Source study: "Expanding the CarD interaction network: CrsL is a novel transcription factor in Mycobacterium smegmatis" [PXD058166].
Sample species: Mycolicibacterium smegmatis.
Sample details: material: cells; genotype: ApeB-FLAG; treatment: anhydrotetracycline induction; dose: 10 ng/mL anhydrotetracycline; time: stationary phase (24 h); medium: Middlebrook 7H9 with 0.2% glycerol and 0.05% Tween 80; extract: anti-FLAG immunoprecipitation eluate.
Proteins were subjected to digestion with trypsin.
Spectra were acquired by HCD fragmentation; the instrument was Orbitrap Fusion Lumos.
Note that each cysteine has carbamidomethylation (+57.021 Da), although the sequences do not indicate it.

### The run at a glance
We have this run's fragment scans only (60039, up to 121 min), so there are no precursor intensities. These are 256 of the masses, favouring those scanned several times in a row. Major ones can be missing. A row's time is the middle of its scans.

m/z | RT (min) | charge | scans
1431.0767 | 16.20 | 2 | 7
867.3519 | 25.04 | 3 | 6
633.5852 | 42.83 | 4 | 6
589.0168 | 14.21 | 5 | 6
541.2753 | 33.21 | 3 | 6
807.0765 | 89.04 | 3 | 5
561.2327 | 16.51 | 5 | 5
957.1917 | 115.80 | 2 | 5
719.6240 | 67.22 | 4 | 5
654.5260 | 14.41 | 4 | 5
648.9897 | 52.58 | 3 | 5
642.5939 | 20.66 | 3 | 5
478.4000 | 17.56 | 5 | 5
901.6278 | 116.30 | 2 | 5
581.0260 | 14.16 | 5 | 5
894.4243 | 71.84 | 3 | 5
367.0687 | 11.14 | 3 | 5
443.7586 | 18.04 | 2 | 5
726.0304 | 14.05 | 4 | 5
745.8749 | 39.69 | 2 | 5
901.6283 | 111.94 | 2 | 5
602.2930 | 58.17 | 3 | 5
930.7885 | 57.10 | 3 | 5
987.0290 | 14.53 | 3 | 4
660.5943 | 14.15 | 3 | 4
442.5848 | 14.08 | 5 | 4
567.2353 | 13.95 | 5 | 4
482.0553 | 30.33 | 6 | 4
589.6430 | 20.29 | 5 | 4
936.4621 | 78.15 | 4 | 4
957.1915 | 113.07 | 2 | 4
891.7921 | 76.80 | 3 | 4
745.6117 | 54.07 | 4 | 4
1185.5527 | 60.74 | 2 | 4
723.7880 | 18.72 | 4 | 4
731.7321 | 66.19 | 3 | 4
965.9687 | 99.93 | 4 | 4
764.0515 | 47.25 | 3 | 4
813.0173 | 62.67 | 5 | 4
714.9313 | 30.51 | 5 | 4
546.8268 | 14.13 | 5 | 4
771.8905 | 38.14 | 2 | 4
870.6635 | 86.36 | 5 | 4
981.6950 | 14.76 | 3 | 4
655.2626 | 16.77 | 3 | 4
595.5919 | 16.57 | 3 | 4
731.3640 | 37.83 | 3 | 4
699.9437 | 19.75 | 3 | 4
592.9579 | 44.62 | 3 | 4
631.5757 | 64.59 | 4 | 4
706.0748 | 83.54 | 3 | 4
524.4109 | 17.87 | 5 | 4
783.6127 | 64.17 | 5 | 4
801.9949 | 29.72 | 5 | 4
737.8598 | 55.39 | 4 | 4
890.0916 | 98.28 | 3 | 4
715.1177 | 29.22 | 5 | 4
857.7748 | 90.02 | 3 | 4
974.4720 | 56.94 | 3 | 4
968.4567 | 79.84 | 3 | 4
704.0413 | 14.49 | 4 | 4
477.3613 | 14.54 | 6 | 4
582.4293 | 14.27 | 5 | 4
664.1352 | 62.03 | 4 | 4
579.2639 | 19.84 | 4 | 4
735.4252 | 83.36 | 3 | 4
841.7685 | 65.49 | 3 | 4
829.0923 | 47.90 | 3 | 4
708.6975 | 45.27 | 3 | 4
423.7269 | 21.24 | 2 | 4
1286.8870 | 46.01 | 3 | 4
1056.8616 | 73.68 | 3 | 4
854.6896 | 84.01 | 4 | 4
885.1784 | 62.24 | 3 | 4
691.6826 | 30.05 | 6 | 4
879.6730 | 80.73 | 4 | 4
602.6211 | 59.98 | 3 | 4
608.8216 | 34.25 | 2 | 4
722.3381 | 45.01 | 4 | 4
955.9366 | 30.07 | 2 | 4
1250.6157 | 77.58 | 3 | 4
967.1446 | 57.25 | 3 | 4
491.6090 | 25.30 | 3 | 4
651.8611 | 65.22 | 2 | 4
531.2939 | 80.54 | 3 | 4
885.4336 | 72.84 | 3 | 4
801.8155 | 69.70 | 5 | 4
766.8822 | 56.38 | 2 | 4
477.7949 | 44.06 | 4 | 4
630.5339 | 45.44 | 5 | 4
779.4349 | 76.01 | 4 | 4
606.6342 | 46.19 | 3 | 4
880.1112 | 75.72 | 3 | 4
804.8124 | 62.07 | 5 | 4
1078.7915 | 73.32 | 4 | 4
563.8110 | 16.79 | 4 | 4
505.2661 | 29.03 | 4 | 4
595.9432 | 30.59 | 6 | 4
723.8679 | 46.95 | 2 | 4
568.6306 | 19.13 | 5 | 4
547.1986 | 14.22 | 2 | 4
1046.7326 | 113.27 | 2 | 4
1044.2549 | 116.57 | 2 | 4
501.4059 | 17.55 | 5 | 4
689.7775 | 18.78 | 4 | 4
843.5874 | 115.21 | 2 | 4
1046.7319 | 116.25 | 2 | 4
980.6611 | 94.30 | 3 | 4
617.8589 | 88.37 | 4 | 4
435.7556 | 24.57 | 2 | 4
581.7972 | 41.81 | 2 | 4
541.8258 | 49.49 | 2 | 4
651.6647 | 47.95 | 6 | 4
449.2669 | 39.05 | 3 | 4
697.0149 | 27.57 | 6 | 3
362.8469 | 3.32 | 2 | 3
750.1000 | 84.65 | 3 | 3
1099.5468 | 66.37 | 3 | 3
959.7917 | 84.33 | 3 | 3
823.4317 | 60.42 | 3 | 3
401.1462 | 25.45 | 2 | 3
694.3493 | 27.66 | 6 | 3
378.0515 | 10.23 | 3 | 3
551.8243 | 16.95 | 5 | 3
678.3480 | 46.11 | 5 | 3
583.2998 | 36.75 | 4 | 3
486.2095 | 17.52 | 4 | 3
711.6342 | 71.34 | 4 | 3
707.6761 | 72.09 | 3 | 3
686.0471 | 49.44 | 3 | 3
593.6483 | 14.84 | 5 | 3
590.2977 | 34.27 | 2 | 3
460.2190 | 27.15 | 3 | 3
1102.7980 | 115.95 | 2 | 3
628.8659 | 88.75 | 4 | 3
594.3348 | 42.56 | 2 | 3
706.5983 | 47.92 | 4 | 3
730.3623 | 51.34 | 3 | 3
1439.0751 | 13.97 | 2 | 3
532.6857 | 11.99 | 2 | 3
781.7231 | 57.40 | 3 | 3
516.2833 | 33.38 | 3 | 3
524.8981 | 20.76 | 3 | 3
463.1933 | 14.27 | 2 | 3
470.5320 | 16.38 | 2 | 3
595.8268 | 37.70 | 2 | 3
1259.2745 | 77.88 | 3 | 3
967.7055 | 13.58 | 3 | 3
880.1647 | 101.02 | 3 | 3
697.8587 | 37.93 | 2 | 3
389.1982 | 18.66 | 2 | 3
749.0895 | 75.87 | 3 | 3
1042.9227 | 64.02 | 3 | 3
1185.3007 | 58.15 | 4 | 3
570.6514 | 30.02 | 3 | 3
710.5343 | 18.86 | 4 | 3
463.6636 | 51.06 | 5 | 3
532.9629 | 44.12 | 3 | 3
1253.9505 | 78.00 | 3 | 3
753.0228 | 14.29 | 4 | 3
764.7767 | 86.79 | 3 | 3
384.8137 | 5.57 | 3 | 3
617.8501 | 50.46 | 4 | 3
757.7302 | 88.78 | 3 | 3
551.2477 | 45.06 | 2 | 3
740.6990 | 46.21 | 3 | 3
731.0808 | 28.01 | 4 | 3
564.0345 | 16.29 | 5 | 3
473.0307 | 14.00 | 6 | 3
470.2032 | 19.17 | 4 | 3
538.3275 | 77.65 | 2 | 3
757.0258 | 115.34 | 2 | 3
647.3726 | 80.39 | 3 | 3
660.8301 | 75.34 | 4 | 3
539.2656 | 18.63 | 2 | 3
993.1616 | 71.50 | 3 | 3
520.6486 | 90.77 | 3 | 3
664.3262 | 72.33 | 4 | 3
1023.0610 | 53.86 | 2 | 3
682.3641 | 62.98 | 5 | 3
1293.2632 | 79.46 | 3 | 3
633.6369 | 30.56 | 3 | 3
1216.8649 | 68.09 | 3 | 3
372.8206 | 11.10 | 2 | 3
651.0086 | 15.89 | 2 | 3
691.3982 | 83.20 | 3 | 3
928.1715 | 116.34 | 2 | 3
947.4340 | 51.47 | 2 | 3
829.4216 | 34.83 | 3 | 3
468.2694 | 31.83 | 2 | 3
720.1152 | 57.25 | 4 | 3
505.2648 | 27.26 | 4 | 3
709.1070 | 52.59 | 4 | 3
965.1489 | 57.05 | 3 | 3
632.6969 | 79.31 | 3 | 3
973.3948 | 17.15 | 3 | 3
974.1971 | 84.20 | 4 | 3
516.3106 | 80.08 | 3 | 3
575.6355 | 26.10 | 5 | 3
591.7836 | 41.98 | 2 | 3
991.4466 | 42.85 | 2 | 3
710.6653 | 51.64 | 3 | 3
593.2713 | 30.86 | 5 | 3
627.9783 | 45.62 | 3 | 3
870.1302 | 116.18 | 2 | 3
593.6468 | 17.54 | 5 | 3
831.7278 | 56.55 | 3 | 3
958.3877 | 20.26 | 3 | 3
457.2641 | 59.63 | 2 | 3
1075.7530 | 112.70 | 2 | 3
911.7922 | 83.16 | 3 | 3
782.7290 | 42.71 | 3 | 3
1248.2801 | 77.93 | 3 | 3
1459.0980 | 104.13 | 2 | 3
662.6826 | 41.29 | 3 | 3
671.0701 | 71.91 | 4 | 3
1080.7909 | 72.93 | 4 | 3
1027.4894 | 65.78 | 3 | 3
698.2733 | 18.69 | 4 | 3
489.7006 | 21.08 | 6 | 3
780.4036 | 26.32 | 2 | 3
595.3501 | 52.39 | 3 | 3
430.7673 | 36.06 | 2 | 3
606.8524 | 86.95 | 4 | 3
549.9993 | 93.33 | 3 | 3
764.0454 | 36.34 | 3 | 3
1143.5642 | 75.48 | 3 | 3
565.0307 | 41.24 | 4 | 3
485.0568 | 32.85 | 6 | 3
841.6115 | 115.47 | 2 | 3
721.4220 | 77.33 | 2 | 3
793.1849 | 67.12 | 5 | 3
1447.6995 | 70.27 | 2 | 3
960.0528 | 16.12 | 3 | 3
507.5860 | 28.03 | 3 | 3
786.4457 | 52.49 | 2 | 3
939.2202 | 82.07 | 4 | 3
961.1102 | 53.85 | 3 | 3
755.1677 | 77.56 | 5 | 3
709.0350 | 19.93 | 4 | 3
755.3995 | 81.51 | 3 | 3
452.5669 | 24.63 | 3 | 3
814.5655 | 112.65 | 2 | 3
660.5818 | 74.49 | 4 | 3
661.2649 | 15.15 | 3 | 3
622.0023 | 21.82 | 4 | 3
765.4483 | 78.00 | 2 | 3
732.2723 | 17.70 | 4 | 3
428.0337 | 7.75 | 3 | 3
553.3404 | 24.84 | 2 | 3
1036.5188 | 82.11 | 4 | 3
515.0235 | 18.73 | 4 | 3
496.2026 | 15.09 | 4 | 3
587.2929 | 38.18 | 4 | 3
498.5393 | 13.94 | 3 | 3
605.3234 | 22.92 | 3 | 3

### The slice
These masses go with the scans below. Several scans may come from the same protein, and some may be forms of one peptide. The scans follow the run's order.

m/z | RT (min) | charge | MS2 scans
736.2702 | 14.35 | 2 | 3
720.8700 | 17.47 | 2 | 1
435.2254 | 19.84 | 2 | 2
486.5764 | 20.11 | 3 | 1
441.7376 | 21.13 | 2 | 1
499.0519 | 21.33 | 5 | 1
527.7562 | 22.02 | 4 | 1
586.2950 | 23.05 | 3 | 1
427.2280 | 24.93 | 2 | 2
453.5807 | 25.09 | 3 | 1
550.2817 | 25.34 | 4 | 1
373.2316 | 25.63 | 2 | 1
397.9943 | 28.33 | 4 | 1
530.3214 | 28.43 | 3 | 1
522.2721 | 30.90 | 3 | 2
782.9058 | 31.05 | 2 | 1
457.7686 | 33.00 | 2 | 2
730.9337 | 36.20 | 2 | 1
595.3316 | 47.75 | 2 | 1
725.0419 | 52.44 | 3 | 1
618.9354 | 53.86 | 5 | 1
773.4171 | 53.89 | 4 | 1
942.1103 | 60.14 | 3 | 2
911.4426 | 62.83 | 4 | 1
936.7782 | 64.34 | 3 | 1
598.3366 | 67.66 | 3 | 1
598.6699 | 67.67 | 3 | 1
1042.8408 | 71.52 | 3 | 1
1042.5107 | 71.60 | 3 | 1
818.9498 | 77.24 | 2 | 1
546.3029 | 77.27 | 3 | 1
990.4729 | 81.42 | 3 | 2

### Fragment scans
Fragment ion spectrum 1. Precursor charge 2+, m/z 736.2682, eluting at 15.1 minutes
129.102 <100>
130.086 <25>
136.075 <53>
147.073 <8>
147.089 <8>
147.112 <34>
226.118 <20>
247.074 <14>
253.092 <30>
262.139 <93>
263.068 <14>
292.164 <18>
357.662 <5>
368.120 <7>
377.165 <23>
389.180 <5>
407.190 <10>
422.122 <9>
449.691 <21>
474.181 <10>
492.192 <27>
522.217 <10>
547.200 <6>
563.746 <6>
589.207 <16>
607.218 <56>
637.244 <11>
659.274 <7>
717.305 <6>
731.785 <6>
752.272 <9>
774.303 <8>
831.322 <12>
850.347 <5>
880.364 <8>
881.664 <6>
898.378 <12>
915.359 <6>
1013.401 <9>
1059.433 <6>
ID: unknown

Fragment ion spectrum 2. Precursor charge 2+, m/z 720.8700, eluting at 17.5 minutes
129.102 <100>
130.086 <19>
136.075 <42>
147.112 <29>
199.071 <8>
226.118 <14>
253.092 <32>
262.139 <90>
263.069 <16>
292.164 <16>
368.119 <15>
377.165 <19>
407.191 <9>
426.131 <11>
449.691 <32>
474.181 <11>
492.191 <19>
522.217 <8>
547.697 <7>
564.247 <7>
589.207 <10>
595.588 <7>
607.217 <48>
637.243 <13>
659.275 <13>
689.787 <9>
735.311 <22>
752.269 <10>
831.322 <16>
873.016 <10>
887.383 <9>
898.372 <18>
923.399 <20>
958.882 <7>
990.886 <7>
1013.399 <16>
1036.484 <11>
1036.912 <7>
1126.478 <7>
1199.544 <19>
ID: KLYIEESTTNSR (prob. 0.90)
Protein: Galactofuranosyltransferase GlfT2 (glfT2, A0R628)
Fragment matches:
  136.075 Imm-Y
  923.399 y8
  1199.544 y10
  1036.484 y9

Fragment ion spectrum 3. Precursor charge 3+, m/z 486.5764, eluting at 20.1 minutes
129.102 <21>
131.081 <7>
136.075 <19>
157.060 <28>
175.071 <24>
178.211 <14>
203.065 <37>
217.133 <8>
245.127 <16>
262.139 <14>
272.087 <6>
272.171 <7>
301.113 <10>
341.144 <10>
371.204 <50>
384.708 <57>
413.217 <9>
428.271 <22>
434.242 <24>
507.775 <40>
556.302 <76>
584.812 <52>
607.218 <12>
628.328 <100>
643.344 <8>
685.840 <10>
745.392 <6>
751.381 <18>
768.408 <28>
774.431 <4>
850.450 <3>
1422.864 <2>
ID: SDSGPFVPQDRPR (prob. 0.99)
Protein: ABC transporter, permease protein (MSMEI_6543, I7GGN1)
Fragment matches:
  628.328 y11^2+
  556.302 y9^2+
  384.708 y6^2+
  584.812 y10^2+
  507.775 y8^2+
  203.065 b2
  768.408 y6
  175.071 a2
  434.242 y7^2+
  428.271 y3
  751.381 y6-NH3
  245.127 internal PF
  341.144 internal PQD
  685.840 y12^2+
  217.133 internal PF-CO
  272.171 y2
  272.087 b3-H2O
  850.450 y7-NH3

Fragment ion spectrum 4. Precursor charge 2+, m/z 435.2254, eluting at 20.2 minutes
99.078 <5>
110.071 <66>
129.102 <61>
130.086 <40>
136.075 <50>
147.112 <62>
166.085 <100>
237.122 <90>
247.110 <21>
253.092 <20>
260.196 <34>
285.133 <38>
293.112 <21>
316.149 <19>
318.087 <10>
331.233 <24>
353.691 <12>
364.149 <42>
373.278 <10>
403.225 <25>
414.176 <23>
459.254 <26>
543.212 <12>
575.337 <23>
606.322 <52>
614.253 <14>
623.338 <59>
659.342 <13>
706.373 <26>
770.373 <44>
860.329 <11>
ID: VM(ox)YEALK (prob. 0.95)
Protein: Galactofuranosyltransferase GlfT2 (glfT2, A0R628)
Fragment matches:
  147.112 y1
  129.102 y1-H2O
  623.338 y5
  136.075 Imm-Y
  770.373 y6
  364.149 internal YEA
  130.086 y1-NH3
  260.196 y2
  706.373 y6-CH4SO
  403.225 p-CH4SO^2+
  331.233 y3
  247.110 b2
  659.342 b6-CH4SO

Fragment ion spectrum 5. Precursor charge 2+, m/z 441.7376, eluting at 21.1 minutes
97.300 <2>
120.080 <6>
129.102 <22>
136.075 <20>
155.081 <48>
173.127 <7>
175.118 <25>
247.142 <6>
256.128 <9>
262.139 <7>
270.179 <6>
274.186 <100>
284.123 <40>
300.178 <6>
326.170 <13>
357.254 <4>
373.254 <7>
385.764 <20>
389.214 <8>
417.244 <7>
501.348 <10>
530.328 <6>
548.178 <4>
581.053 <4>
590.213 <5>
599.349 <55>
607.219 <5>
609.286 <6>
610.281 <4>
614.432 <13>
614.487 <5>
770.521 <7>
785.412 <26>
ID: PGEPLDVR (prob. 0.99)
Protein: Galactofuranosyltransferase GlfT2 (glfT2, A0R628)
Fragment matches:
  274.186 y2
  599.349 y5
  155.081 b2
  284.123 b3
  785.412 y7
  175.118 y1
  326.170 internal PLD
  256.128 a3
  389.214 y3
  300.178 y5^2+
  609.286 b6

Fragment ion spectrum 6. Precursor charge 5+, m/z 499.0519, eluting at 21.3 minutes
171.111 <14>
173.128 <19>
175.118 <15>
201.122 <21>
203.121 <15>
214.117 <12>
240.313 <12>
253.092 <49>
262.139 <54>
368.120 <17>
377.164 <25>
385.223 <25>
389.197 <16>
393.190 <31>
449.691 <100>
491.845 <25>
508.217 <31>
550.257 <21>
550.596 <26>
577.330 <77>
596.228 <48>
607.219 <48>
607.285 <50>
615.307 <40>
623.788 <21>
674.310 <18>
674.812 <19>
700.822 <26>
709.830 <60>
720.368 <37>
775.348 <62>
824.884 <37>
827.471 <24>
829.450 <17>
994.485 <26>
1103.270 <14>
ID: INRTGTTVVMATHDHHIVDSMR (prob. 0.99)
Protein: Cell division ATP-binding protein FtsE (ftsE, A0QU61)
Fragment matches:
  775.348 y13^2+
  709.830 y12^2+
  607.285 y5
  720.368 y6
  824.884 y14^2+
  393.190 y3
  508.217 y4
  700.822 y12-H2O^2+
  550.596 y14^3+ isotope
  994.485 y8
  623.788 y10^2+
  550.257 y14^3+
  674.812 y11^2+ isotope
  674.310 y11^2+
  175.118 y1

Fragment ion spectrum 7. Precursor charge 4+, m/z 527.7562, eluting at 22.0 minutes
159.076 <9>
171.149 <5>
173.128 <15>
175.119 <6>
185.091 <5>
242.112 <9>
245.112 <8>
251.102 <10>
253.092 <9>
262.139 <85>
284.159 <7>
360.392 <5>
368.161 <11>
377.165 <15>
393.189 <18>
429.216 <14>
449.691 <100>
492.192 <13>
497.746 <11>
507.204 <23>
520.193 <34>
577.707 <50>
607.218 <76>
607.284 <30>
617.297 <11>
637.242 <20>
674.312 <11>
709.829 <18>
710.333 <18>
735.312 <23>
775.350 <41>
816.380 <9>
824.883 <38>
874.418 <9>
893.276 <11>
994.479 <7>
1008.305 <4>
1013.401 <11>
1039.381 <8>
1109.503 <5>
Against scan 6, the neutral mass is about 383.23 Da lighter. Recurring here: scan 6's y1, y3, y5, y8, y11^2+, y12^2+, y13^2+ and y14^2+.
ID: TGTTVVMATHDHHIVDSMR (prob. 0.99)
Protein: Cell division ATP-binding protein FtsE (ftsE, A0QU61)
Fragment matches:
  775.350 y13^2+
  824.883 y14^2+
  607.284 y5
  710.333 y12^2+ isotope
  393.189 y3
  709.829 y12^2+
  429.216 y7^2+
  497.746 y8^2+
  674.312 y11^2+
  242.112 b3-H2O
  159.076 b2
  874.418 y15^2+
  994.479 y8
  175.119 y1
  1109.503 y9

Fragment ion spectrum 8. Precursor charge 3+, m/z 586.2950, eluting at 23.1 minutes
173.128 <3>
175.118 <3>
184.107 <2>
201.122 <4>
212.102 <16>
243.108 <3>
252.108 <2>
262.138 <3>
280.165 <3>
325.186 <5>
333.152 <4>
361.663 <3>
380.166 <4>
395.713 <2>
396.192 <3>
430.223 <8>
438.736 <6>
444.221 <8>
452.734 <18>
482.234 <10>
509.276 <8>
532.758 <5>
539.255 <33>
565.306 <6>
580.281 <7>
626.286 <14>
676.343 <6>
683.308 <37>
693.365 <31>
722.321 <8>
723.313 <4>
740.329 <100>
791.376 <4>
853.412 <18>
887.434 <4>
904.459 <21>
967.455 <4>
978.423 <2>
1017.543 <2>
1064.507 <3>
ID: LSIHNQPNLGGSGGYSR (prob. 0.99)
Protein: Galactofuranosyltransferase GlfT2 (glfT2, A0R628)
Fragment matches:
  740.329 y8
  683.308 y7
  539.255 y5
  693.365 b6
  904.459 b8
  853.412 y9
  452.734 b8^2+
  212.102 internal PN
  626.286 y6
  482.234 y4
  509.276 b9^2+
  722.321 y8-H2O
  444.221 b8-NH3^2+
  565.306 b5
  676.343 b6-NH3
  532.758 y11^2+
  325.186 internal PNL
  380.166 internal HNQ
  333.152 y7-H2O^2+
  967.455 y10
  201.122 b2
  887.434 b8-NH3
  361.663 y8-H2O^2+
  175.118 y1
  173.128 a2
  1064.507 y11
  243.108 internal NQ
  395.713 b7^2+
  184.107 internal PN-CO
  252.108 internal HN
  1017.543 b9

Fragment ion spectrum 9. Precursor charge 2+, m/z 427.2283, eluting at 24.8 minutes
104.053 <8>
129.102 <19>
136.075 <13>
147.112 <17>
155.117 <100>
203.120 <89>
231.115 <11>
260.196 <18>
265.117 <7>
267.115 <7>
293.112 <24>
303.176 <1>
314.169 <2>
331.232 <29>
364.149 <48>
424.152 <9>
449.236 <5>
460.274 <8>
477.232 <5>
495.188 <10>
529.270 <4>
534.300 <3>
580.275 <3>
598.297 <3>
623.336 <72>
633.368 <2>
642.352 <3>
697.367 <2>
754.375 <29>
Relative to scan 4, the neutral mass is about 15.99 Da lighter. Recurring here: scan 4's y1, y2, y3 and y5. Moved by the same mass: that scan's b2 to 231.115, y6 to 754.375.
ID: VMYEALK (prob. 0.99)
Protein: Galactofuranosyltransferase GlfT2 (glfT2, A0R628)
Fragment matches:
  203.120 a2
  623.336 y5
  364.149 internal YEA
  331.232 y3
  754.375 y6
  293.112 internal YE
  129.102 y1-H2O
  260.196 y2
  147.112 y1
  136.075 Imm-Y
  231.115 b2
  495.188 internal MYEA
  424.152 internal MYE
  460.274 y4
  104.053 Imm-M
  265.117 internal YE-CO
  477.232 internal YEAL
  314.169 internal EAL

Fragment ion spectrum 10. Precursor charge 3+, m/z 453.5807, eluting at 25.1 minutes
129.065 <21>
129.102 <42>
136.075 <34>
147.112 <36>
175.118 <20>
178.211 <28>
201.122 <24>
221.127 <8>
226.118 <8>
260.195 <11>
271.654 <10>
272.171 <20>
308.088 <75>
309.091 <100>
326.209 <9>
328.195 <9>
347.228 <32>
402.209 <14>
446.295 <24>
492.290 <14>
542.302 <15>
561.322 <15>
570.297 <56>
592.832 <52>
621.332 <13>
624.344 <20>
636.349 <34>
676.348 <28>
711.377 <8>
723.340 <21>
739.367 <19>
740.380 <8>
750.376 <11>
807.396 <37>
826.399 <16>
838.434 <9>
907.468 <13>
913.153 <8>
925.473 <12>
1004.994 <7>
ID: SSARPALDDVSLK (prob. 0.99)
Protein: Cell division ATP-binding protein FtsE (ftsE, A0QU61)
Fragment matches:
  570.297 b6
  592.832 y11^2+
  129.102 y1-H2O
  147.112 y1
  636.349 y12^2+
  347.228 y3
  676.348 y6
  446.295 y4
  561.322 y5
  542.302 a6
  402.209 b4
  260.195 y2
Looks chimeric with: VGEEAVFR, charge 2, m/z 453.74; its peaks: y1 175.118, y4 492.290, y5 621.332, y6 750.376, y7 807.396

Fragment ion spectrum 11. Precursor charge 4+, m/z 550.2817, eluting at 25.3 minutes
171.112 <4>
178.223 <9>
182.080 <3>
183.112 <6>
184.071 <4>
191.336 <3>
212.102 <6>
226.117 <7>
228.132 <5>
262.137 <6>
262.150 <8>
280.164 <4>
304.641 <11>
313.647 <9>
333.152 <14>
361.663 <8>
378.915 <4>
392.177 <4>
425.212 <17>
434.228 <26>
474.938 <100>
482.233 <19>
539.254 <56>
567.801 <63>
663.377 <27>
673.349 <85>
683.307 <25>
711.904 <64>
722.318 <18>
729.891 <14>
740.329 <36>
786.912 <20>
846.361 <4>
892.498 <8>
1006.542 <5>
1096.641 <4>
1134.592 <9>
Compared with scan 8, the neutral mass is about 441.23 Da heavier. Shared peaks include scan 8's y4, y5, y7 and y8. Shifted by that mass, divided by the ion's charge: scan 8's b5 to 1006.542 (b9 here), b6 to 1134.592 (b10 here), b8^2+ to 673.349 (b12^2+ here), b9^2+ to 729.891 (b13^2+ here).
ID: LGDRLSIHNQPNLGGSGGYSR (prob. 0.99)
Protein: Galactofuranosyltransferase GlfT2 (glfT2, A0R628)
Fragment matches:
  673.349 b12^2+
  567.801 b10^2+
  539.254 y5
  740.329 y8
  683.307 y7
  786.912 b15^2+
  482.233 y4
  722.318 y8-H2O
  425.212 y3
  333.152 y7-H2O^2+
  729.891 b13^2+
  304.641 y6-H2O^2+
  313.647 y6^2+
  1134.592 b10
  361.663 y8-H2O^2+
  892.498 b8
  262.150 y2
  226.117 internal QP
  212.102 internal PN
  228.132 internal NL
  1006.542 b9
  171.112 b2

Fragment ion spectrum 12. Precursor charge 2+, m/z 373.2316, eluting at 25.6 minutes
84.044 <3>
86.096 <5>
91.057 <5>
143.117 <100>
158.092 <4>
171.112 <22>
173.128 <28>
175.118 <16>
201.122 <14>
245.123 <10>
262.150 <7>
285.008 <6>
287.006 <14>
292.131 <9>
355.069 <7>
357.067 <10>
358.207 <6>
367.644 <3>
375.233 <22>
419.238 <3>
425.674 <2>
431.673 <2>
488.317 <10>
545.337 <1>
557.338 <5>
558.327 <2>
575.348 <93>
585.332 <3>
ID: AVSLLSR (prob. 0.95)
Protein: Galactofuranosyltransferase GlfT2 (glfT2, A0R628)
Fragment matches:
  143.117 a2
  575.348 y5
  173.128 internal SL-CO
  171.112 b2
  375.233 y3
  175.118 y1
  201.122 internal SL
  488.317 y4
  245.123 y2-NH3
  262.150 y2
  358.207 y3-NH3
  557.338 y5-H2O
  86.096 Imm-L/I
  158.092 y1-NH3
  558.327 y5-NH3

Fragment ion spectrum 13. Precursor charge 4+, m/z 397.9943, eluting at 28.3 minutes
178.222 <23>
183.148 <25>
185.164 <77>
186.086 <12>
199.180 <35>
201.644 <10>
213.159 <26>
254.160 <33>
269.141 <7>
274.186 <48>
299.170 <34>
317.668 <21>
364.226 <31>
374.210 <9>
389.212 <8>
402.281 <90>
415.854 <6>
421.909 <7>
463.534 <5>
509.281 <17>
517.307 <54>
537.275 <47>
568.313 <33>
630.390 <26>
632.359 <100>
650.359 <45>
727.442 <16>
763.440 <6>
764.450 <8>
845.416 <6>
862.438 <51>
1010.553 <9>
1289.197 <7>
ID: VILPRPGEPLDVRK (prob. 0.99)
Protein: Galactofuranosyltransferase GlfT2 (glfT2, A0R628)
Fragment matches:
  632.359 y11^2+
  402.281 y3
  185.164 a2
  517.307 y4
  537.275 internal PRPGE
  254.160 internal PR
  364.226 y6^2+
  213.159 b2
  630.390 y5
  727.442 y6
  201.644 y3^2+
  1010.553 y9
  421.909 y11^3+

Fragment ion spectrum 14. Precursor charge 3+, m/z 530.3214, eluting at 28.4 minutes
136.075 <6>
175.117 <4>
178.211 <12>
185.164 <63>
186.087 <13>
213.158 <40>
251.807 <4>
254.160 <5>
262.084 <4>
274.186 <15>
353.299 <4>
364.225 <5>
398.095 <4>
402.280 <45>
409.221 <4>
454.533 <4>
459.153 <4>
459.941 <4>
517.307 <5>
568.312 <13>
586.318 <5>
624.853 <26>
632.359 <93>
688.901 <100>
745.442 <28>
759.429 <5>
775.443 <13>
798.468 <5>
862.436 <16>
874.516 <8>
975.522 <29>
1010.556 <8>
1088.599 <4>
Same neutral mass as scan 13, at another charge and at about the same time. Shared peaks include that scan's b2, y3, y4, y6^2+, y9 and y11^2+.
ID: VILPRPGEPLDVRK (prob. 0.99)
Protein: Galactofuranosyltransferase GlfT2 (glfT2, A0R628)
Fragment matches:
  688.901 y12^2+
  632.359 y11^2+
  185.164 a2
  402.280 y3
  213.158 b2
  745.442 y13^2+
  1010.556 y9
  254.160 internal PR
  364.225 y6^2+
  517.307 y4

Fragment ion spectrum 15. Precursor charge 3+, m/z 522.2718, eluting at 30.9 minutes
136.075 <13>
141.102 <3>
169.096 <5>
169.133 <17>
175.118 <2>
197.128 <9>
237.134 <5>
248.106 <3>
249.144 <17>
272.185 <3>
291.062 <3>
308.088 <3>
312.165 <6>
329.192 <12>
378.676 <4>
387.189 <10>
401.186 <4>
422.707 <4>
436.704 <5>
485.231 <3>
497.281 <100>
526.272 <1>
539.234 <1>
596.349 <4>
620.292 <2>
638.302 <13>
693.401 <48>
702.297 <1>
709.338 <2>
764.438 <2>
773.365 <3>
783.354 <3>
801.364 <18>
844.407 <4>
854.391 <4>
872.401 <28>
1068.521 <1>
ID: VHSAGWYAPVPAPGR (prob. 0.99)
Protein: Galactofuranosyltransferase GlfT2 (glfT2, A0R628)
Fragment matches:
  497.281 y5
  693.401 y7
  872.401 b8
  801.364 b7
  169.133 internal PV-CO
  249.144 y5^2+
  136.075 Imm-Y
  638.302 b6
  329.192 y3
  197.128 internal PV
  312.165 y3-NH3
  436.704 b8^2+
  237.134 b2
  169.096 internal AP
  596.349 y6
  401.186 b7^2+
  854.391 b8-H2O
  844.407 a8
  485.231 b9^2+
  141.102 internal AP-CO
  783.354 b7-H2O
  773.365 a7
  175.118 y1
  620.292 b6-H2O
  764.438 y8
  1068.521 b10

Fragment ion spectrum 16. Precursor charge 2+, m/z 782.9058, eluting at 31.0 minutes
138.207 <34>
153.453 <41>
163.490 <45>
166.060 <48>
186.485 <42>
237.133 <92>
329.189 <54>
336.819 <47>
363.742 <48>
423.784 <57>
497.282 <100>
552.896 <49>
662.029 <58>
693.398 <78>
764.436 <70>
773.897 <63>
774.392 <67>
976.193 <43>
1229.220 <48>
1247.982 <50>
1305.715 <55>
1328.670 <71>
Same neutral mass as scan 15, in a different charge state and at about the same time. Recurring here: scan 15's b2, y3, y5, y7 and y8.
ID: VHSAGWYAPVPAPGR (prob. 0.90)
Protein: Galactofuranosyltransferase GlfT2 (glfT2, A0R628)
Fragment matches:
  497.282 y5
  237.133 b2
  693.398 y7
  1328.670 y13
  764.436 y8
  774.392 p-NH3^2+
  773.897 p-H2O^2+
  329.189 y3

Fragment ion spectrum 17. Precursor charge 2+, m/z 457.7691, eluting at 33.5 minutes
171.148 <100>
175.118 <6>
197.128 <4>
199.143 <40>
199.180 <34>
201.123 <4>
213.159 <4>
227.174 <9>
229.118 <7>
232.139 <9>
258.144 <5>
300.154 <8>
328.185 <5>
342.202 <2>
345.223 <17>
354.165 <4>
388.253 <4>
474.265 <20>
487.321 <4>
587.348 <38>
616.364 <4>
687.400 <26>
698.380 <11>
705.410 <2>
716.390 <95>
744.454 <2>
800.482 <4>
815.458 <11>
ID: VVELELGR (prob. 0.99)
Protein: Cell division ATP-binding protein FtsE (ftsE, A0QU61)
Fragment matches:
  171.148 a2
  716.390 y6
  199.143 b2
  587.348 y5
  474.265 y4
  345.223 y3
  698.380 y6-H2O
  815.458 y7
  232.139 y2
  300.154 internal ELG
  229.118 internal VE
  175.118 y1
  328.185 b3
  201.123 internal VE-CO
  342.202 internal VEL

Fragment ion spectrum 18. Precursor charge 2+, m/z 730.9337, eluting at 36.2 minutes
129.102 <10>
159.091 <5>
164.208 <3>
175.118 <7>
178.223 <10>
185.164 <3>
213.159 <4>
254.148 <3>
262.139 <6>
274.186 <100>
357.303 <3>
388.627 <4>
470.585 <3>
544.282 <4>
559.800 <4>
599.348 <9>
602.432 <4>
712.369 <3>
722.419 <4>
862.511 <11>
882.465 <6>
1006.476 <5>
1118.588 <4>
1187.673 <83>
Compared with scan 14, this peptide measures about 128.09 Da lighter. The peaks in common include that scan's b2. Shifted by that mass: that scan's y3 to 274.186 (y2 here), y9 to 882.465 (y8 here).
ID: VILPRPGEPLDVR (prob. 0.90)
Protein: Galactofuranosyltransferase GlfT2 (glfT2, A0R628)
Fragment matches:
  274.186 y2
  1187.673 b11
  862.511 b8
  599.348 y5
  175.118 y1
  882.465 y8
  1118.588 y10-NH3
  213.159 b2
  722.419 p-NH3^2+
  559.800 y10-NH3^2+
  185.164 a2

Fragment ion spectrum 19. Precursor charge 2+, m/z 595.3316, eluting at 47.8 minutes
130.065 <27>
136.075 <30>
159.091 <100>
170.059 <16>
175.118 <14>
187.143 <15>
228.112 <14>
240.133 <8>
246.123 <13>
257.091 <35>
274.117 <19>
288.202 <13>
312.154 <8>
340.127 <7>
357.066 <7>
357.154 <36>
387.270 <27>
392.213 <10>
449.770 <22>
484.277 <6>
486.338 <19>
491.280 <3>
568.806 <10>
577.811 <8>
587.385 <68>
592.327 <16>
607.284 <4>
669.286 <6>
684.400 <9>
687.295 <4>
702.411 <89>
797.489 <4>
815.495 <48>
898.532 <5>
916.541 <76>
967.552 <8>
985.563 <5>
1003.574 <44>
ID: WSTLDTVVLR (prob. 0.99)
Protein: Galactofuranosyltransferase GlfT2 (glfT2, A0R628)
Fragment matches:
  159.091 Imm-W
  702.411 y6
  916.541 y8
  587.385 y5
  815.495 y7
  1003.574 y9
  357.154 b3-H2O
  387.270 y3
  449.770 y8-H2O^2+
  486.338 y4
  274.117 b2
  175.118 y1
  246.123 a2
  288.202 y2
  684.400 y6-H2O
  985.563 y9-H2O
  898.532 y8-H2O
  797.489 y7-H2O

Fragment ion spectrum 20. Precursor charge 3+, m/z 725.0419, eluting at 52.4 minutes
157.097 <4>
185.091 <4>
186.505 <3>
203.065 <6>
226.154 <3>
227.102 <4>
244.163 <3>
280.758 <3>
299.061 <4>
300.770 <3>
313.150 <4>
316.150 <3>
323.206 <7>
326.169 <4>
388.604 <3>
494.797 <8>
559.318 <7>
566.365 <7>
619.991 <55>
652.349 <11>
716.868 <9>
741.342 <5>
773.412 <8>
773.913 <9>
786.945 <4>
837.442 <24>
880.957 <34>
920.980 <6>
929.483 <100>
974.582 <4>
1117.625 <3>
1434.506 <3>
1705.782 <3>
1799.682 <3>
ID: SDIPSGALEADESRAVSLLSR (prob. 0.90)
Protein: Galactofuranosyltransferase GlfT2 (glfT2, A0R628)
Fragment matches:
  929.483 y18^2+
  619.991 y18^3+
  880.957 y17^2+
  837.442 y16^2+
  652.349 y12^2+
  716.868 y13^2+
  773.913 y14^2+ isotope
  773.412 y14^2+
  494.797 y9^2+
  559.318 y10^2+
  203.065 b2
  741.342 b15-H2O^2+
  326.169 internal DIP
  185.091 internal PS
  157.097 internal PS-CO
  313.150 internal PSGA
  1117.625 y10
  316.150 b3

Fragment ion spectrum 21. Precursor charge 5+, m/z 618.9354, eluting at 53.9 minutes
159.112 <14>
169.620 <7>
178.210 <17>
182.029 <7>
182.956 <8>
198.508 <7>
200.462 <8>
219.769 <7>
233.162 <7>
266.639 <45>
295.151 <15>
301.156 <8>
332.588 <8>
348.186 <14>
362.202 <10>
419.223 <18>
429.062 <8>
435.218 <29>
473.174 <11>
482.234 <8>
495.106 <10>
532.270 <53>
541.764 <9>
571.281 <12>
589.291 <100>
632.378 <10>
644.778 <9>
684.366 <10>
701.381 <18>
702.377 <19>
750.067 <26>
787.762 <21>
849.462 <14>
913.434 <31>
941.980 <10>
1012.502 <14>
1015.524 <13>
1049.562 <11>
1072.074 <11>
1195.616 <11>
ID: SSARPALDDVSLKIDKGEFVFLIGPSGSGK (prob. 0.90)
Protein: Cell division ATP-binding protein FtsE (ftsE, A0QU61)
Fragment matches:
  589.291 y7
  532.270 y6
  266.639 y6^2+
  913.434 b9
  435.218 y5
  702.377 y8
  295.151 y7^2+
  1012.502 b10
  348.186 y4
  1015.524 b19^2+
  571.281 y7-H2O
  684.366 y8-H2O
  482.234 b5-NH3

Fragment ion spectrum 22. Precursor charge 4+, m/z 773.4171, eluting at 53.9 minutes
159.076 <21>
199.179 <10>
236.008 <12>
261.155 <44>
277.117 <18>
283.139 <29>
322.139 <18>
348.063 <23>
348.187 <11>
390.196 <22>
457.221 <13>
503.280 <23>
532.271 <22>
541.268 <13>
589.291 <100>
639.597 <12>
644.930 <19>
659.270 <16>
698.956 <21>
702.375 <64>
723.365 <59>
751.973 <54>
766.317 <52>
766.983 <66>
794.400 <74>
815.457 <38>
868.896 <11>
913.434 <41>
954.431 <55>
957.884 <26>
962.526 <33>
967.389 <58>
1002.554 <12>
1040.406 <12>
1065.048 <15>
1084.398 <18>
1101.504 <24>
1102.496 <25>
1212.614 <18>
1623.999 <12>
The same neutral mass as scan 21, in a different charge state and at about the same time. The peaks in common include scan 21's b9, y4, y6, y7 and y8.
ID: SSARPALDDVSLKIDKGEFVFLIGPSGSGK (prob. 0.90)
Protein: Cell division ATP-binding protein FtsE (ftsE, A0QU61)
Fragment matches:
  589.291 y7
  702.375 y8
  913.434 b9
  815.457 y9
  962.526 y10
  532.271 y6
  1212.614 b12
  457.221 b9^2+
  541.268 b11-H2O^2+
  348.187 y4

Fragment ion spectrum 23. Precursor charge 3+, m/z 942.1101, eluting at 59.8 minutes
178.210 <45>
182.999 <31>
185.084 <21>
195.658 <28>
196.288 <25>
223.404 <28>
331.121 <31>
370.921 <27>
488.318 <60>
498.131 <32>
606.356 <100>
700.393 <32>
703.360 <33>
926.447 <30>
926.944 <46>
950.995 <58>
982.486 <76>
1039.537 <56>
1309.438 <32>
ID: NTDCEQILFM(ox)DDDIRIEPDSILR (prob. 0.60)
Protein: Galactofuranosyltransferase GlfT2 (glfT2, A0R628), if the peptide is right
Fragment matches:
  606.356 y10^2+
  982.486 y16^2+
  488.318 y4
  700.393 y6
  331.121 b3

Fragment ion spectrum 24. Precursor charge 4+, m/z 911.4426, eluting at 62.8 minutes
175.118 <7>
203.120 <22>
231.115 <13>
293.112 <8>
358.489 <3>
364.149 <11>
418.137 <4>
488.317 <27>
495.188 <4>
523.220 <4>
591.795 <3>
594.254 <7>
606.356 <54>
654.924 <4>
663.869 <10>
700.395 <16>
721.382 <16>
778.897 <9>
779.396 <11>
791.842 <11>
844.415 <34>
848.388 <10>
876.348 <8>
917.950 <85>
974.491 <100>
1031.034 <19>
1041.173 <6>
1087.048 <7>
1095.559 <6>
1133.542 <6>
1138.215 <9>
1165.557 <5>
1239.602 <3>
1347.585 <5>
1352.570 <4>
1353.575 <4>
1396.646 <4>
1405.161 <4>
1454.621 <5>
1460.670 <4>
ID: VMYEALKNTDCEQILFMDDDIRIEPDSILR (prob. 0.99)
Protein: Galactofuranosyltransferase GlfT2 (glfT2, A0R628)
Fragment matches:
  974.491 y16^2+
  917.950 y15^2+
  606.356 y10^2+
  844.415 y14^2+
  488.317 y4
  203.120 a2
  1031.034 y17^2+
  721.382 y12^2+
  700.395 y6
  231.115 b2
  779.396 y13^2+ isotope
  364.149 internal YEA
  791.842 b13^2+
  663.869 y11^2+
  848.388 b14^2+
  778.897 y13^2+
  1138.215 y28^3+
  293.112 internal YE
  175.118 y1
  594.254 b5
  1165.557 b10
  1454.621 b12
  523.220 b4
  495.188 internal MYEA
  418.137 internal CEQ
  1239.602 y20^2+

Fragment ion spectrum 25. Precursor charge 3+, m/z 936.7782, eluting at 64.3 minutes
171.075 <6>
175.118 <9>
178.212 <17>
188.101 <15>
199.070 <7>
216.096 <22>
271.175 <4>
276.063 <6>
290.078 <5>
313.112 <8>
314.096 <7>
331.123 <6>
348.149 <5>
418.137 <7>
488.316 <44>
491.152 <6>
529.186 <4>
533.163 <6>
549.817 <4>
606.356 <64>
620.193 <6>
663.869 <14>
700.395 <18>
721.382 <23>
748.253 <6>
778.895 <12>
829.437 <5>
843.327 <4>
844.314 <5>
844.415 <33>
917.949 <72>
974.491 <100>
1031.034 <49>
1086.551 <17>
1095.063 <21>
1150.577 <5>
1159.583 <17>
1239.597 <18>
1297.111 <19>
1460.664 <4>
Relative to scan 24, the neutral mass is about 834.43 Da lighter. The peaks in common include scan 24's y11^2+, y12^2+, y13^2+, y14^2+, y15^2+, y16^2+, y17^2+ and y20^2+. Moved by the same mass: that scan's b10 to 331.123 (b3 here), b12 to 620.193 (b5 here).
ID: NTDCEQILFMDDDIRIEPDSILR (prob. 0.99)
Protein: Galactofuranosyltransferase GlfT2 (glfT2, A0R628)
Fragment matches:
  974.491 y16^2+
  917.949 y15^2+
  606.356 y10^2+
  1031.034 y17^2+
  488.316 y4
  844.415 y14^2+
  721.382 y12^2+
  216.096 b2
  1095.063 y18^2+
  1297.111 y21^2+
  700.395 y6
  1239.597 y20^2+
  1159.583 y19^2+
  1086.551 y18-NH3^2+
  188.101 a2
  663.869 y11^2+
  778.895 y13^2+
  175.118 y1
  313.112 b3-H2O
  314.096 b3-NH3
  418.137 internal CEQ
  199.070 b2-NH3
  533.163 internal DCEQ
  276.063 internal DC
  748.253 b6
  491.152 b4
  331.123 b3
  620.193 b5
  290.078 internal CE
  829.437 y7
  844.314 b7-NH3
  1150.577 y19-H2O^2+
  843.327 b7-H2O
  271.175 y2-NH3
  549.817 y9^2+

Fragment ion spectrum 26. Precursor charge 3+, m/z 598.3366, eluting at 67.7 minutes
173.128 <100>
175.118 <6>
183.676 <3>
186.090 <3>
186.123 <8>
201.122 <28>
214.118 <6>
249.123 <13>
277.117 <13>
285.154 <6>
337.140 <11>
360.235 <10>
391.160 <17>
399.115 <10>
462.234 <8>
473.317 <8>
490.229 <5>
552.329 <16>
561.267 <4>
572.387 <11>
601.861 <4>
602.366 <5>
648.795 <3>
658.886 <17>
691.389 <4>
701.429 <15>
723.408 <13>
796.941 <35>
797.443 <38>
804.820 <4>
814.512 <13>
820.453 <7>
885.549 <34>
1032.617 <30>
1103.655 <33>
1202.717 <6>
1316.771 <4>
ID: TVFENVAFALEVIGKR (prob. 0.99)
Protein: Cell division ATP-binding protein FtsE (ftsE, A0QU61)
Fragment matches:
  173.128 a2
  797.443 y14^2+ isotope
  796.941 y14^2+
  885.549 y8
  1103.655 y10
  1032.617 y9
  201.122 b2
  391.160 internal FEN
  658.886 y12^2+
  552.329 y10^2+
  701.429 y6
  723.408 y13^2+
  249.123 internal FE-CO
  277.117 internal FE
  814.512 y7
  572.387 y5
  360.235 y3
  473.317 y4
  186.123 internal GK
  175.118 y1
  214.118 internal NV
  285.154 internal NVA
  1202.717 y11
  490.229 internal VFEN
  602.366 y11^2+ isotope
  601.861 y11^2+
  1316.771 y12

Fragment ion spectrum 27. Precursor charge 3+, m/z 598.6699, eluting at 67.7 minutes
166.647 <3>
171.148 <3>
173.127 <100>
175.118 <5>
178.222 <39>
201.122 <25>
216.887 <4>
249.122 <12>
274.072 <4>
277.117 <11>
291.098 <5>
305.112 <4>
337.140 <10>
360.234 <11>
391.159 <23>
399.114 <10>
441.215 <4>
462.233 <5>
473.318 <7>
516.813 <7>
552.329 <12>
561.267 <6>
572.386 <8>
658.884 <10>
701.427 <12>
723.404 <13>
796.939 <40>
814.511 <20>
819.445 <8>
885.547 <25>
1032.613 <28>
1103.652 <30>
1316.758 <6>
ID: TVFENVAFALEVIGKR selected as M+1 (prob. 0.99)
Protein: Cell division ATP-binding protein FtsE (ftsE, A0QU61)
Fragment matches:
  173.127 a2
  796.939 y14^2+
  1103.652 y10
  1032.613 y9
  201.122 b2
  885.547 y8
  391.159 internal FEN
  814.511 y7
  723.404 y13^2+
  552.329 y10^2+
  701.427 y6
  249.122 internal FE-CO
  277.117 internal FE
  360.234 y3
  658.884 y12^2+
  572.386 y5
  516.813 y9^2+
  473.318 y4
  1316.758 y12
  175.118 y1

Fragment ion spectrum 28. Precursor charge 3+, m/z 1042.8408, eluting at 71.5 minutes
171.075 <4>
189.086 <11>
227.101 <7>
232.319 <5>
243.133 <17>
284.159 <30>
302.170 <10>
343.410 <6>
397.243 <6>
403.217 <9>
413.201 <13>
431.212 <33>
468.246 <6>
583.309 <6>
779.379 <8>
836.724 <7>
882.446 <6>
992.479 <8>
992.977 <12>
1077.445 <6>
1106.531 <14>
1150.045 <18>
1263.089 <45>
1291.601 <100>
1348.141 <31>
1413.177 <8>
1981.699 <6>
ID: TSLEIGPESEVSFATYFNAFPASYWRR selected as M+1 (prob. 0.90)
Protein: Galactofuranosyltransferase GlfT2 (glfT2, A0R628)
Fragment matches:
  1291.601 y22^2+
  1263.089 y21^2+
  431.212 b4
  1348.141 y23^2+
  284.159 b3-H2O
  1150.045 y19^2+
  243.133 internal LE
  1106.531 y18^2+
  413.201 b4-H2O
  992.977 y16^2+ isotope
  189.086 b2
  302.170 b3
  403.217 a4
  992.479 y16^2+
  227.101 internal PE
  468.246 y7^2+
  583.309 b6-H2O
  171.075 b2-H2O

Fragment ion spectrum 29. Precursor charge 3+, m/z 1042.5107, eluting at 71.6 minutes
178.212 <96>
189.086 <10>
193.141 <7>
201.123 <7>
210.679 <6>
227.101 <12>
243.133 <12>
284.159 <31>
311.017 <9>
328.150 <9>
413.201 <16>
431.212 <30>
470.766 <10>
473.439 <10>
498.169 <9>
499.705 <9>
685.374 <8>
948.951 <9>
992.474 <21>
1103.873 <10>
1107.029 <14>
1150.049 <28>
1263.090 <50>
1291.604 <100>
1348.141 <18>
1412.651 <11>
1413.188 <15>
ID: TSLEIGPESEVSFATYFNAFPASYWRR (prob. 0.90)
Protein: Galactofuranosyltransferase GlfT2 (glfT2, A0R628)
Fragment matches:
  1291.604 y22^2+
  1263.090 y21^2+
  284.159 b3-H2O
  431.212 b4
  1150.049 y19^2+
  992.474 y16^2+
  1348.141 y23^2+
  413.201 b4-H2O
  243.133 internal LE
  227.101 internal PE
  1412.651 y24^2+
  189.086 b2
  948.951 y15^2+
  201.123 internal SL

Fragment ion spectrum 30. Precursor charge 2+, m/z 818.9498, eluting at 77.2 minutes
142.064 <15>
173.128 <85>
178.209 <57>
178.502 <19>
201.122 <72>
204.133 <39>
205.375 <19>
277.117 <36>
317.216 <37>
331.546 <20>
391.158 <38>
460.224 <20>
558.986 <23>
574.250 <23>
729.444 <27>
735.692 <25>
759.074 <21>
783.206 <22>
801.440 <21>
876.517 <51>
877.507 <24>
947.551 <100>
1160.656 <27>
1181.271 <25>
Relative to scan 26, this peptide measures about 156.10 Da lighter. Recurring here: scan 26's b2. Shifted by that mass: that scan's y3 to 204.133 (y2 here), y4 to 317.216 (y3 here), y8 to 729.444 (y7 here), y9 to 876.517 (y8 here), y10 to 947.551 (y9 here).
ID: TVFENVAFALEVIGK (prob. 0.99)
Protein: Cell division ATP-binding protein FtsE (ftsE, A0QU61)
Fragment matches:
  947.551 y9
  173.128 a2
  201.122 b2
  876.517 y8
  204.133 y2
  391.158 internal FEN
  317.216 y3
  277.117 internal FE
  1160.656 y11
  729.444 y7
  574.250 b5-NH3

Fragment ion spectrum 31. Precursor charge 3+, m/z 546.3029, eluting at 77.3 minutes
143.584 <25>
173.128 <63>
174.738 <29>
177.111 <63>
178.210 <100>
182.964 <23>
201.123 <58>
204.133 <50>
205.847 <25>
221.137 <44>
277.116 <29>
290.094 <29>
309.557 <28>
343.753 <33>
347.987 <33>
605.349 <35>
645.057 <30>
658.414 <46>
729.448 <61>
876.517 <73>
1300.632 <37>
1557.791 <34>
The same neutral mass as scan 30, in a different charge state and at about the same time. Shared peaks include that scan's b2, y2, y7 and y8.
ID: TVFENVAFALEVIGK (prob. 0.90)
Protein: Cell division ATP-binding protein FtsE (ftsE, A0QU61)
Fragment matches:
  876.517 y8
  173.128 a2
  729.448 y7
  201.123 b2
  204.133 y2
  658.414 y6

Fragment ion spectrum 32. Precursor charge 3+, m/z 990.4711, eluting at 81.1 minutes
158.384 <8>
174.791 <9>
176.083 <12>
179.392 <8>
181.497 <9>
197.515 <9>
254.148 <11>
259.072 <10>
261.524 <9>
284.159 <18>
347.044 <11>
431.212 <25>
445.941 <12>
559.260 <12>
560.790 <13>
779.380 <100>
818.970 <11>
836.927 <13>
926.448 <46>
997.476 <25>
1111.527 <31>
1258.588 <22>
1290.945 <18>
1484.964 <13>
ID: TSLEIGPESEVSFATYFNAFPASYWR (prob. 0.60)
Protein: Galactofuranosyltransferase GlfT2 (glfT2, A0R628), if the peptide is right
Fragment matches:
  779.380 y6
  926.448 y7
  1111.527 y9
  431.212 b4
  997.476 y8
  1258.588 y10
  284.159 b3-H2O

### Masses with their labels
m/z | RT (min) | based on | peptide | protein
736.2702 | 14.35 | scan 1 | unknown | -
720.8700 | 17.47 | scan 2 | KLYIEESTTNSR | glfT2
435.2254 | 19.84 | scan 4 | VM(ox)YEALK | glfT2
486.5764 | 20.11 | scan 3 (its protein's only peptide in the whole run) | SDSGPFVPQDRPR | ABC transporter, permease protein (I7GGN1) (rests on one peptide)
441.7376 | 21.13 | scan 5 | PGEPLDVR | glfT2
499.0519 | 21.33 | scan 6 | INRTGTTVVMATHDHHIVDSMR | ftsE
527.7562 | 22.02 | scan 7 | TGTTVVMATHDHHIVDSMR | ftsE
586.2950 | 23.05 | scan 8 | LSIHNQPNLGGSGGYSR | glfT2
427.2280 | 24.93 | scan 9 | VMYEALK | glfT2
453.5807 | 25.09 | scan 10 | SSARPALDDVSLK | ftsE
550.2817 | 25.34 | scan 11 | LGDRLSIHNQPNLGGSGGYSR | glfT2
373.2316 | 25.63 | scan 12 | AVSLLSR | glfT2
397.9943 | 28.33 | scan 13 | VILPRPGEPLDVRK | glfT2
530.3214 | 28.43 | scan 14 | VILPRPGEPLDVRK | glfT2
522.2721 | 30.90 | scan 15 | VHSAGWYAPVPAPGR | glfT2
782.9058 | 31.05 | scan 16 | VHSAGWYAPVPAPGR | glfT2
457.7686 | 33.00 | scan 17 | VVELELGR | ftsE
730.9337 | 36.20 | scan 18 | VILPRPGEPLDVR | glfT2
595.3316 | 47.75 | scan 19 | WSTLDTVVLR | glfT2
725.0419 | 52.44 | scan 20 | SDIPSGALEADESRAVSLLSR | glfT2
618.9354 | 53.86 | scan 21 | SSARPALDDVSLKIDKGEFVFLIGPSGSGK | ftsE
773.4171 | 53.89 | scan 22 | SSARPALDDVSLKIDKGEFVFLIGPSGSGK | ftsE
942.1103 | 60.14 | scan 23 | NTDCEQILFM(ox)DDDIRIEPDSILR (uncertain) | glfT2, if the peptide is right
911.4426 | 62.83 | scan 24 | VMYEALKNTDCEQILFMDDDIRIEPDSILR | glfT2
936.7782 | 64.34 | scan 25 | NTDCEQILFMDDDIRIEPDSILR | glfT2
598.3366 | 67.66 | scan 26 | TVFENVAFALEVIGKR | ftsE
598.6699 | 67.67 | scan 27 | TVFENVAFALEVIGKR selected as M+1 | ftsE
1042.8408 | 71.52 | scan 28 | TSLEIGPESEVSFATYFNAFPASYWRR selected as M+1 | glfT2
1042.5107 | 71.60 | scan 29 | TSLEIGPESEVSFATYFNAFPASYWRR | glfT2
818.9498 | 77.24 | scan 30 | TVFENVAFALEVIGK | ftsE
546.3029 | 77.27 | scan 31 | TVFENVAFALEVIGK | ftsE
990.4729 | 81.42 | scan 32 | TSLEIGPESEVSFATYFNAFPASYWR (uncertain) | glfT2, if the peptide is right

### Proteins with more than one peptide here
- Scans 2, 4, 5, 8, 9, 11, 12, 13, 14, 15, 16, 18, 19, 20, 24, 25, 28 and 29: 14 peptides of Galactofuranosyltransferase GlfT2 (glfT2, A0R628). These scans cover residues 2-47, 55-91, 156-170 and 229-279 of its 646 residues. Scans 23 and 32 may belong here too.
- Scans 6, 7, 10, 17, 21, 22, 26, 27, 30 and 31: 7 peptides of Cell division ATP-binding protein FtsE (ftsE, A0QU61). These scans cover residues 13-42, 96-111, 184-205 and 208-215 of its 229 residues.